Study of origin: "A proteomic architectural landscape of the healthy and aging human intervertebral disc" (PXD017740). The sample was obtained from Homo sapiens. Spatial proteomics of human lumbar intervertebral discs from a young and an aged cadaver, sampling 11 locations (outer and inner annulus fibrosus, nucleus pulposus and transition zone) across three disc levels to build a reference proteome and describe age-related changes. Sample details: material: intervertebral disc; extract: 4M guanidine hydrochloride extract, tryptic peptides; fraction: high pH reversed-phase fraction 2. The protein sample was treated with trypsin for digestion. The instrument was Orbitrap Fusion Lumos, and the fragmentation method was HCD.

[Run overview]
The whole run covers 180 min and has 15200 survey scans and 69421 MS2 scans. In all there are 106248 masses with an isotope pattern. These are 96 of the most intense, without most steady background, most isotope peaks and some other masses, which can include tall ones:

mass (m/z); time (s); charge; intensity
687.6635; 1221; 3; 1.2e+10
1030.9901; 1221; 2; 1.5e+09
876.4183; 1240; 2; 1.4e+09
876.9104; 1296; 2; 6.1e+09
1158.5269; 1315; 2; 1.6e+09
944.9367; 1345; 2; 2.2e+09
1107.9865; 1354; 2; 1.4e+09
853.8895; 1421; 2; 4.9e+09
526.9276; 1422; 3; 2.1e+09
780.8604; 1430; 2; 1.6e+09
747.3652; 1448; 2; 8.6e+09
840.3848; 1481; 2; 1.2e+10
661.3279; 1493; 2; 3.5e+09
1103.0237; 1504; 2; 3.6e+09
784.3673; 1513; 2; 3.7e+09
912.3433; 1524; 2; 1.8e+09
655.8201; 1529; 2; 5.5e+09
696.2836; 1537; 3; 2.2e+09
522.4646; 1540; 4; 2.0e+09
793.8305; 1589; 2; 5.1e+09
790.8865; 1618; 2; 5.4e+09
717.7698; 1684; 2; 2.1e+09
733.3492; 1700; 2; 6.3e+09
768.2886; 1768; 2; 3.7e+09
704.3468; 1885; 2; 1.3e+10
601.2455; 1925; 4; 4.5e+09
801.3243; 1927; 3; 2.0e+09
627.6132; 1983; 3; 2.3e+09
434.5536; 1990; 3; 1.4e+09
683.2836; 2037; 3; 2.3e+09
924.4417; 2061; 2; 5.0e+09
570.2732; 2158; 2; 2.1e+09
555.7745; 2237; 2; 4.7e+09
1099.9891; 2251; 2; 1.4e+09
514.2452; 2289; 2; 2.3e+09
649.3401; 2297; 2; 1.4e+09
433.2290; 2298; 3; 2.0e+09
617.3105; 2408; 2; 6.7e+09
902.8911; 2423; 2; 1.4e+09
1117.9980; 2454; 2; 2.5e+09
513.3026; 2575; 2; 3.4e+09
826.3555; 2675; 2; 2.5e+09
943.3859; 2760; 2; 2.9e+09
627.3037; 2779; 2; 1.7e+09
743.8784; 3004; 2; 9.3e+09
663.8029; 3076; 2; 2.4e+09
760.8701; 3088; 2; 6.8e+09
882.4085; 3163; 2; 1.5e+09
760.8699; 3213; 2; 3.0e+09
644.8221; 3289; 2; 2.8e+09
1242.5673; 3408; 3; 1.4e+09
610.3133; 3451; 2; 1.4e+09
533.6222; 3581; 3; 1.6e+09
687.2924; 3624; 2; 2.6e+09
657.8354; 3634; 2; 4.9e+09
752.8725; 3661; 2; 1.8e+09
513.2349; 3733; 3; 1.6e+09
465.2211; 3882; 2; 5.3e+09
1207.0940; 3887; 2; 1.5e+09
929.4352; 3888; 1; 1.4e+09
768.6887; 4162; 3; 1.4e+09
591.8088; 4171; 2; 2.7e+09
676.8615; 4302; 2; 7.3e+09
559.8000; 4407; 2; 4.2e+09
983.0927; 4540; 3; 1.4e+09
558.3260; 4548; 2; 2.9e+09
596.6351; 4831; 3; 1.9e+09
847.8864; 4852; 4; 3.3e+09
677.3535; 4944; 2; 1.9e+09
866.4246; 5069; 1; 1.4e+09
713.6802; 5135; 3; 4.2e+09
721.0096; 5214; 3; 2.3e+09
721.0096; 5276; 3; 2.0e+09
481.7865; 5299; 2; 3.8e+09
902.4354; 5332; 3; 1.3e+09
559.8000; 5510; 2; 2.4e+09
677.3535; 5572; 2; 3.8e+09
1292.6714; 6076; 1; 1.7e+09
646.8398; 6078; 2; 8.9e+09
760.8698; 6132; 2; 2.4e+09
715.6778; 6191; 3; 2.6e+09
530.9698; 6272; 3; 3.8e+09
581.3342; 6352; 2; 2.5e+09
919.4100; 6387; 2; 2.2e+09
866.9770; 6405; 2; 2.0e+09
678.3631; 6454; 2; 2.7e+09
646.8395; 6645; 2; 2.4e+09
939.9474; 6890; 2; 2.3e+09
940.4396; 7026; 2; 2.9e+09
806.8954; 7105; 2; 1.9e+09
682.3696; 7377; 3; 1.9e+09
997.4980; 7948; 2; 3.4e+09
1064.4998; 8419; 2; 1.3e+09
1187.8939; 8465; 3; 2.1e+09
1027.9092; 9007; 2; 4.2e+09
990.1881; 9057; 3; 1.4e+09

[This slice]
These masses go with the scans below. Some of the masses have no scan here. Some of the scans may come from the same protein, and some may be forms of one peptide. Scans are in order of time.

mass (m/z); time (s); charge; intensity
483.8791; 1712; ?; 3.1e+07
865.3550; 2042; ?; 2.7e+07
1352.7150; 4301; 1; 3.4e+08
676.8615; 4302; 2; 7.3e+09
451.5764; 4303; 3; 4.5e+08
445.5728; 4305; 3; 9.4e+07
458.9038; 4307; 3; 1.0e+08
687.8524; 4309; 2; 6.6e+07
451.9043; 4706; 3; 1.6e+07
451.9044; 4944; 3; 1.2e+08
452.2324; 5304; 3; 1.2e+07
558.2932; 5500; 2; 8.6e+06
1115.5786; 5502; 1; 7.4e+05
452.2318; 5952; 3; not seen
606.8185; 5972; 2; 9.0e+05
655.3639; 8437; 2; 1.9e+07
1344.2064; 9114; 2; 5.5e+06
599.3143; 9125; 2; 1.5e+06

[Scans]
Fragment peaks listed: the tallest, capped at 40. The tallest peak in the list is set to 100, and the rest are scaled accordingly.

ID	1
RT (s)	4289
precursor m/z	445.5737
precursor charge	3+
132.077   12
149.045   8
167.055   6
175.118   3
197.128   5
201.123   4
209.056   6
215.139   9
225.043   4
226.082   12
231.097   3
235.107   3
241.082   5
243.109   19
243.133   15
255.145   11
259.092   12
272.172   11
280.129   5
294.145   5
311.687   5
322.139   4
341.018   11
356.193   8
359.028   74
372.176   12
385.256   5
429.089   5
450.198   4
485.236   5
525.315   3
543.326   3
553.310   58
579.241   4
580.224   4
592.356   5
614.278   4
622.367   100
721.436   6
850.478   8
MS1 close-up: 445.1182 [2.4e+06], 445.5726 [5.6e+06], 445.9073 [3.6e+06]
Matched peaks:
175.12: y1
272.17: y2
385.26: y3
525.32: y5
622.37: y6
311.69: y6^2
721.44: y7
850.48: y8
243.11: b2
356.19: b3
485.24: b4
614.28: b5
255.15: y2-17
226.08: b2-17
197.13: internal-VP
215.14: internal-LE-28
231.10: internal-EE-28
241.08: internal-EE-18
243.13: internal-LE
259.09: internal-EE
372.18: internal-LEE
Proposed sequence: NQLEEVPS(-18.01)ALPR
Est. probability: 80%

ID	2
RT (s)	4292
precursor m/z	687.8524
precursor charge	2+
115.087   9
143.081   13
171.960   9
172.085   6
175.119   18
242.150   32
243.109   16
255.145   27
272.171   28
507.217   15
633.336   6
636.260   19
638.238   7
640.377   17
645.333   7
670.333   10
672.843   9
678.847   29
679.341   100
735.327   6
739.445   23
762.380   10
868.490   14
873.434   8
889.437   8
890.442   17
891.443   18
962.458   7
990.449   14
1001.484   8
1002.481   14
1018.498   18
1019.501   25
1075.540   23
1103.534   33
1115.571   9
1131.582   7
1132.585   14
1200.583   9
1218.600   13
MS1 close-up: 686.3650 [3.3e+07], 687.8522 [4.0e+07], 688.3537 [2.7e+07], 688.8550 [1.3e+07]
Matched peaks:
175.12: y1
272.17: y2
640.38: y6
739.45: y7
868.49: y8
243.11: b2
507.22: b4
636.26: b5
735.33: b6
990.45: b9
1103.53: b10
1200.58: b11
255.15: y2-17
1002.48: y9-17
1115.57: y10-17
962.46: a9
1075.54: a10
678.85: parent-18^2
679.34: parent-17^2
242.15: internal-QL
Proposed sequence: NQLEEVPSALPR + a sodium ion in place of a proton (+21.982 Da) (site open)
Est. probability: 90%

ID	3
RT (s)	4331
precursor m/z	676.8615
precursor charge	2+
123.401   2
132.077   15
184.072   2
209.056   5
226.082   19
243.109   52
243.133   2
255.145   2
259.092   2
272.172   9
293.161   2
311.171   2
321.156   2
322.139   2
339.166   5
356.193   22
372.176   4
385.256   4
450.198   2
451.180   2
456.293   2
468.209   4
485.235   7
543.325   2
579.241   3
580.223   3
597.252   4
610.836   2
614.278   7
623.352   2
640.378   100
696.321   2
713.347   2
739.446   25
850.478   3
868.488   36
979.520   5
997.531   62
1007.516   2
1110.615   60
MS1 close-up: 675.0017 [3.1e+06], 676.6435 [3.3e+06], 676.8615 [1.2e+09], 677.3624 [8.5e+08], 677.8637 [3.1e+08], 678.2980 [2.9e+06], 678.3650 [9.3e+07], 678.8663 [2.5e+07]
Relative to scan 2, this peptide measures about 21.98 Da lighter. The peaks in common include that scan's b2, y2, y6, y7 and y8. Shifted by that mass: scan 2's b4 to 485.24, b5 to 614.28, b6 to 713.35.
Matched peaks:
272.17: y2
385.26: y3
456.29: y4
543.33: y5
640.38: y6
739.45: y7
868.49: y8
997.53: y9
1110.62: y10
243.11: b2
356.19: b3
485.24: b4
614.28: b5
713.35: b6
255.15: y2-17
623.35: y6-17
850.48: y8-18
979.52: y9-18
610.84: y11-18^2
226.08: b2-17
339.17: b3-17
468.21: b4-17
597.25: b5-17
696.32: b6-17
243.13: internal-LE
259.09: internal-EE
372.18: internal-LEE
Proposed sequence: NQLEEVPSALPR
Est. probability: 99%

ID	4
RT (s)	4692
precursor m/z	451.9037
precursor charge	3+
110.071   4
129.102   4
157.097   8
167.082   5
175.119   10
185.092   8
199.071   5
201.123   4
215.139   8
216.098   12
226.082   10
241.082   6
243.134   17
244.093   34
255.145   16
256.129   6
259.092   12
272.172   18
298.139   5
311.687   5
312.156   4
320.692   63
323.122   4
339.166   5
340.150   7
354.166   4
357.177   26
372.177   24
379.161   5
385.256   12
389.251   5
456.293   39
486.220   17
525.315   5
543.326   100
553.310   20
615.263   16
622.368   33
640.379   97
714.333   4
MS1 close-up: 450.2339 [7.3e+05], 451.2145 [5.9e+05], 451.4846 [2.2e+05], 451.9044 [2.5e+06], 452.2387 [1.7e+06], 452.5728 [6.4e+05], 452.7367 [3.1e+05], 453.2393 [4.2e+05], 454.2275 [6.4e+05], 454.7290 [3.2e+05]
Against scan 3, the neutral mass is about 0.98 Da heavier. Recurring here: scan 3's y2, y3, y4, y5 and y6. Shifted by that mass: that scan's b2 to 244.09, b3 to 357.18, b4 to 486.22, b5 to 615.26, b6 to 714.33.
Matched peaks:
175.12: y1
272.17: y2
385.26: y3
456.29: y4
543.33: y5
640.38: y6
320.69: y6^2
244.09: b2
357.18: b3
486.22: b4
615.26: b5
714.33: b6
255.15: y2-17
525.32: y5-18
622.37: y6-18
311.69: y6-18^2
226.08: b2-18
339.17: b3-18
340.15: b3-17
216.10: a2
157.10: internal-PS-28
167.08: internal-PS-18
185.09: internal-PS
215.14: internal-LE-28
241.08: internal-EE-18
243.13: internal-LE
256.13: internal-PSA
259.09: internal-EE
354.17: internal-LEE-18
372.18: internal-LEE
Proposed sequence: N(+0.98)QLEEVPSALPR
Est. probability: 80%
Other candidates: NQ(+0.98)LEEVPSALPR (confidence 20%)
The doubt is over which residue is modified.

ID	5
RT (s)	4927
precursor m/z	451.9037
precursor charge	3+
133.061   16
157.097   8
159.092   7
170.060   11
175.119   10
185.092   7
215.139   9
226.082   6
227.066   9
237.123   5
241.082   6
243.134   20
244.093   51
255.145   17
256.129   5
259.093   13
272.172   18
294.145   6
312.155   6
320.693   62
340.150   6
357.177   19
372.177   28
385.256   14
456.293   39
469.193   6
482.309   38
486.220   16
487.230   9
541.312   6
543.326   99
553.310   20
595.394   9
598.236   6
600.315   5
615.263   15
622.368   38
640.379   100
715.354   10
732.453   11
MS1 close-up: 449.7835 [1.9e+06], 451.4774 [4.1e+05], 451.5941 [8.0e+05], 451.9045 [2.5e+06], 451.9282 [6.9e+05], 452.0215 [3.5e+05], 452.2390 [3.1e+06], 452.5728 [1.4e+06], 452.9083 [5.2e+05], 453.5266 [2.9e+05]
Against scan 3, the neutral mass is about 0.98 Da heavier. Recurring here: scan 3's y2, y3, y4, y5 and y6. Shifted by that mass: scan 3's b2 to 244.09, b3 to 357.18, b4 to 486.22, b5 to 615.26.
Matched peaks:
175.12: y1
272.17: y2
385.26: y3
456.29: y4
543.33: y5
640.38: y6
320.69: y6^2
244.09: b2
357.18: b3
486.22: b4
615.26: b5
255.15: y2-17
622.37: y6-18
226.08: b2-18
227.07: b2-17
340.15: b3-17
469.19: b4-17
598.24: b5-17
157.10: internal-PS-28
185.09: internal-PS
215.14: internal-LE-28
241.08: internal-EE-18
243.13: internal-LE
256.13: internal-PSA
259.09: internal-EE
372.18: internal-LEE
Proposed sequence: N(+0.98)QLEEVPSALPR
Est. probability: 60%
Other candidates: NQ(+0.98)LEEVPSALPR (confidence 35%)
The doubt is over which residue is modified.

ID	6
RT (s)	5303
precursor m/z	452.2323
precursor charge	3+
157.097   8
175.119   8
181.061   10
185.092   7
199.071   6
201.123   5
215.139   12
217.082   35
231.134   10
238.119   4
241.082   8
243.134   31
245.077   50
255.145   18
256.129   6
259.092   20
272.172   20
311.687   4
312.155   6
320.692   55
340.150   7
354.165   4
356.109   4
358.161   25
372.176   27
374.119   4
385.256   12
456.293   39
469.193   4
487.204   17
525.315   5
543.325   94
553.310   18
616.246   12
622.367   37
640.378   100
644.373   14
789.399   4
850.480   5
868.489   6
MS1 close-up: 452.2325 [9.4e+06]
Against scan 3, the neutral mass is about 1.97 Da heavier. Recurring here: scan 3's y2, y3, y4, y5, y6 and y8. Moved by the same mass: that scan's b2 to 245.08, b3 to 358.16, b4 to 487.20, b5 to 616.25.
Matched peaks:
175.12: y1
272.17: y2
385.26: y3
456.29: y4
543.33: y5
640.38: y6
320.69: y6^2
868.49: y8
245.08: b2
358.16: b3
487.20: b4
616.25: b5
255.15: y2-17
525.32: y5-18
622.37: y6-18
311.69: y6-18^2
850.48: y8-18
340.15: b3-18
469.19: b4-18
217.08: a2
157.10: internal-PS-28
185.09: internal-PS
215.14: internal-Q(+0.98)L-28
238.12: internal-PSA-18
241.08: internal-EE-18
243.13: internal-Q(+0.98)L
256.13: internal-PSA
259.09: internal-EE
354.17: internal-Q(+0.98)LE-18
372.18: internal-Q(+0.98)LE
Proposed sequence: N(+0.98)Q(+0.98)LEEVPSALPR
Est. probability: 99%

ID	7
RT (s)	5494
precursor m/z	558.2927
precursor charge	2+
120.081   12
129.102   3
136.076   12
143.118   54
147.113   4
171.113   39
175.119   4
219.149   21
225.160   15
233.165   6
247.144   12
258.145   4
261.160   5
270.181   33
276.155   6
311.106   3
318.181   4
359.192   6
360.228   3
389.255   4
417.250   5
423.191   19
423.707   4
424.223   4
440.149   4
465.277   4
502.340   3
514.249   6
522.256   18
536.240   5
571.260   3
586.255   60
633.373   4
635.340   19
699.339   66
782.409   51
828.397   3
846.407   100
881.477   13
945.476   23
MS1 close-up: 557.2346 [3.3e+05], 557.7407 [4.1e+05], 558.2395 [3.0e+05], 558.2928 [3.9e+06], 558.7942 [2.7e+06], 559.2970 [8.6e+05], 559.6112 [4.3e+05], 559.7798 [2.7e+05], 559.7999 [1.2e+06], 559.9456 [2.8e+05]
Matched peaks:
147.11: y1
276.16: y2
423.19: y3
586.26: y4
699.34: y5
846.41: y6
423.71: y6^2
945.48: y7
171.11: b2
270.18: b3
417.25: b4
129.10: y1-18
258.15: y2-18
359.19: y3-64
522.26: y4-64
635.34: y5-64
782.41: y6-64
828.40: y6-18
881.48: y7-64
143.12: a2
389.26: a4
219.15: internal-VF-28
233.17: internal-FL-28
247.14: internal-VF
261.16: internal-FL
311.11: internal-YM(+15.99)
360.23: internal-LVF
424.22: internal-FLY
440.15: internal-YM(+15.99)E
571.26: internal-FLYM(+15.99)
120.08: Imm-F
136.08: Imm-Y
Proposed sequence: GLVFLYM(+15.99)EK
Est. probability: 99%

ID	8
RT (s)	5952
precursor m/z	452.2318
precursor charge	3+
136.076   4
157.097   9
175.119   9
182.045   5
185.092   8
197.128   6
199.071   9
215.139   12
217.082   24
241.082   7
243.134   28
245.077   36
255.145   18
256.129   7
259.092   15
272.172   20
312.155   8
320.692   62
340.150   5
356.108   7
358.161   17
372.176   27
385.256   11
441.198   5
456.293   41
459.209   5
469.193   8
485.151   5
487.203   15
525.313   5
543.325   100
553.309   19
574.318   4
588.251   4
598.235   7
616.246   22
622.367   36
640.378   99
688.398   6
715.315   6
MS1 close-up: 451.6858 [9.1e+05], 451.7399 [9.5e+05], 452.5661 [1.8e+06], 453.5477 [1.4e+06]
Same precursor as scan 6, but 11 min later. Shared peaks include scan 6's b5, y1, y2, y3, y4, y5, y6 and y6^2.
Matched peaks:
175.12: y1
272.17: y2
385.26: y3
456.29: y4
543.33: y5
640.38: y6
320.69: y6^2
245.08: b2
358.16: b3
487.20: b4
616.25: b5
715.32: b6
255.15: y2-17
525.31: y5-18
622.37: y6-18
340.15: b3-18
469.19: b4-18
598.24: b5-18
217.08: a2
459.21: a4
588.25: a5
157.10: internal-PS-28
185.09: internal-PS
197.13: internal-VP
215.14: internal-Q(+0.98)L-28
241.08: internal-EE-18
243.13: internal-Q(+0.98)L
256.13: internal-PSA
259.09: internal-EE
372.18: internal-Q(+0.98)LE
Proposed sequence: N(+0.98)Q(+0.98)LEEVPSALPR
Est. probability: 99%

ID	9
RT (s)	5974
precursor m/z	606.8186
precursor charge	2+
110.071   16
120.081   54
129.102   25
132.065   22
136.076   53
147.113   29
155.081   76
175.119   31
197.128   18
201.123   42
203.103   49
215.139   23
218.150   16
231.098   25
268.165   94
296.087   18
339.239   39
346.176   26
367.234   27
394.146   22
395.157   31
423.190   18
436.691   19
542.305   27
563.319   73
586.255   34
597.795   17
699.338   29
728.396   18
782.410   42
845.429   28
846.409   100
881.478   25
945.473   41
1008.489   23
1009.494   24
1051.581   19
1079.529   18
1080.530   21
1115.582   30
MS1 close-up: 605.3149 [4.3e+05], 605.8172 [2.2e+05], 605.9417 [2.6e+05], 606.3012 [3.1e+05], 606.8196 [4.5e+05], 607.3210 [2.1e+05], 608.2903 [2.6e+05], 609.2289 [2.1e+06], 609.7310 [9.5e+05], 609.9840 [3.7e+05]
Against scan 7, the neutral mass is about 97.05 Da heavier. The peaks in common include scan 7's y1, y3, y4, y5, y6 and y7. Moved by the same mass: that scan's b2 to 268.17 (b3 here), b3 to 367.23 (b4 here).
Matched peaks:
147.11: y1
423.19: y3
586.26: y4
699.34: y5
846.41: y6
945.47: y7
1115.58: y9
155.08: b2
268.17: b3
367.23: b4
129.10: y1-18
782.41: y6-64
881.48: y7-64
1051.58: y9-64
339.24: a4
120.08: Imm-F
136.08: Imm-Y
Proposed sequence: PGLVFLYM(+15.99)EK
Est. probability: 99%

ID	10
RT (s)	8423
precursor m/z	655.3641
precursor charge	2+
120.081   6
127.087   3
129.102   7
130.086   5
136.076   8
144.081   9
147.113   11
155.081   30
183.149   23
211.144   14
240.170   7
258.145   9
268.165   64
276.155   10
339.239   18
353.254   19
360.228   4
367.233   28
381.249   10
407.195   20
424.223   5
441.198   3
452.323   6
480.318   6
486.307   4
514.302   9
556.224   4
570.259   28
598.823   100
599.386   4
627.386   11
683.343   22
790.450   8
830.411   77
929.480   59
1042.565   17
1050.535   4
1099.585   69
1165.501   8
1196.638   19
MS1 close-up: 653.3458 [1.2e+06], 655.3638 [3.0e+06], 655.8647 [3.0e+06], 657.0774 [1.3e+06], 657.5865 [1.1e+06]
Compared with scan 9, the neutral mass is about 97.09 Da heavier. The peaks in common include scan 9's y1. Moved by the same mass: that scan's y4 to 683.34 (y5 here), y7 to 1042.57 (y8 here).
Matched peaks:
147.11: y1
276.16: y2
407.20: y3
570.26: y4
683.34: y5
830.41: y6
929.48: y7
1042.57: y8
1099.59: y9
1196.64: y10
598.82: y10^2
211.14: b2
268.17: b3
381.25: b4
480.32: b5
627.39: b6
129.10: y1-18
130.09: y1-17
258.15: y2-18
183.15: a2
240.17: a3
353.25: a4
452.32: a5
127.09: internal-PG-28
155.08: internal-PG
360.23: internal-LVF
367.23: internal-PGLV
424.22: internal-FLY
514.30: internal-PGLVF
120.08: Imm-F
136.08: Imm-Y
Proposed sequence: LPGLVFLYMEK
Est. probability: 99%

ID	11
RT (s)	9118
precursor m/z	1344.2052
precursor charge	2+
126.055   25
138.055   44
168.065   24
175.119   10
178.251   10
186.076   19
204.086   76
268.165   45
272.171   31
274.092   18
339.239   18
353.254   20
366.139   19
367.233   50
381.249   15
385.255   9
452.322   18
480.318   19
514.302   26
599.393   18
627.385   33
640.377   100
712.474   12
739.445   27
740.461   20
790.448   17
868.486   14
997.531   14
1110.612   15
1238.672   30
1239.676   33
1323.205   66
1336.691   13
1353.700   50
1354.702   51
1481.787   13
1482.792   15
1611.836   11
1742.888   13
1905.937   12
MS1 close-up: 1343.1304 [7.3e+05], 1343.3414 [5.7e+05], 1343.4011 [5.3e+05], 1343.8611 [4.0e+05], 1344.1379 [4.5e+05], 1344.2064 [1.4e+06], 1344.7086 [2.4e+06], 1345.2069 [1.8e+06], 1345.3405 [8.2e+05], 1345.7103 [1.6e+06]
Relative to scan 3, this peptide measures about 1334.69 Da heavier. The peaks in common include scan 3's y2, y3, y6, y7, y8, y9 and y10.
Matched peaks:
175.12: y1
272.17: y2
385.26: y3
640.38: y6
739.45: y7
868.49: y8
997.53: y9
1110.61: y10
1238.67: y11
268.17: b3
381.25: b4
480.32: b5
627.39: b6
353.25: a4
452.32: a5
599.39: a6
367.23: internal-PGLV
514.30: internal-PGLVF
1239.68: y11 M+1
Proposed sequence: LPGLVFLYM(+15.99)EK(+27.99)NQLEEVPSALPR
Est. probability: 85%

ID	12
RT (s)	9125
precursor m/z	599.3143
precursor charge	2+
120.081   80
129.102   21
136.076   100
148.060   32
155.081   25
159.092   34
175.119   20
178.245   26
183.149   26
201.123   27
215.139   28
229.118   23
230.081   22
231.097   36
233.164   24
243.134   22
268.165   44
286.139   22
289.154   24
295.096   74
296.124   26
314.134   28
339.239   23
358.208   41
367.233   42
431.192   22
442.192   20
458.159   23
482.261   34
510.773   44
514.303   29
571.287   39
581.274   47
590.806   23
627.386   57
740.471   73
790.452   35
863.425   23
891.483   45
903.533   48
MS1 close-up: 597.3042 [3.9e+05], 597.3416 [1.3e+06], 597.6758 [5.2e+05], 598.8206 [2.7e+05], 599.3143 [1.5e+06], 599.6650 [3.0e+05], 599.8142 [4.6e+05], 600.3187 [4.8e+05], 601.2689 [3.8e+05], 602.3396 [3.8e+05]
Relative to scan 10, the neutral mass is about 112.10 Da lighter. Shared peaks include scan 10's b3 and b6. Shifted by that mass: scan 10's y3 to 295.10 (y2 here), y4 to 458.16 (y3 here).
Matched peaks:
148.06: y1
295.10: y2
458.16: y3
268.17: b3
627.39: b6
740.47: b7
903.53: b8
231.10: y2-64
183.15: a2
590.81: parent-17^2
155.08: internal-PG
367.23: internal-PGLV
514.30: internal-PGLVF
120.08: Imm-F
136.08: Imm-Y
Proposed sequence: LPGLVFLYM(+15.99)E
Est. probability: 98%

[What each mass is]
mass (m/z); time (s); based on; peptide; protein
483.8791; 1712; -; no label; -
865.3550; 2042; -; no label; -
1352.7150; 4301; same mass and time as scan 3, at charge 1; NQLEEVPSALPR; PRELP
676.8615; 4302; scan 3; NQLEEVPSALPR; PRELP
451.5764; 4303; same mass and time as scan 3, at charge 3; NQLEEVPSALPR; PRELP
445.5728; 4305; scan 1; NQLEEVPS(-18.01)ALPR (uncertain); PRELP, if the peptide is right
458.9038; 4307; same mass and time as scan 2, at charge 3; NQLEEVPSALPR plus a sodium ion in place of a proton (+21.982 Da), site not determined; PRELP
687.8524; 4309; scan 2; NQLEEVPSALPR with a sodium ion in place of a proton (+21.982 Da); the site is not settled; PRELP
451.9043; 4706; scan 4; N(+0.98)QLEEVPSALPR (site uncertain); PRELP
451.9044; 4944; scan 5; N(+0.98)QLEEVPSALPR (site uncertain); PRELP
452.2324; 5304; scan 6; N(+0.98)Q(+0.98)LEEVPSALPR; PRELP
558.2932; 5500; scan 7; GLVFLYM(+15.99)EK; PRELP
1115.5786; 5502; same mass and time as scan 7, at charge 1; GLVFLYM(+15.99)EK; PRELP
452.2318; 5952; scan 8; N(+0.98)Q(+0.98)LEEVPSALPR; PRELP
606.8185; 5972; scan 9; PGLVFLYM(+15.99)EK; PRELP
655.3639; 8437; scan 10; LPGLVFLYMEK; PRELP
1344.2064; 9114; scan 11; LPGLVFLYM(+15.99)EK(+27.99)NQLEEVPSALPR; PRELP
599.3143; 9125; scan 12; LPGLVFLYM(+15.99)E; PRELP

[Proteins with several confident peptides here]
- Scans 2, 3, 4, 5, 6, 7, 8, 9, 10, 11 and 12: 6 peptides of Prolargin (PRELP, P51888). These scans cover residues 149-171 of its 382 residues. Scan 1 may belong here too.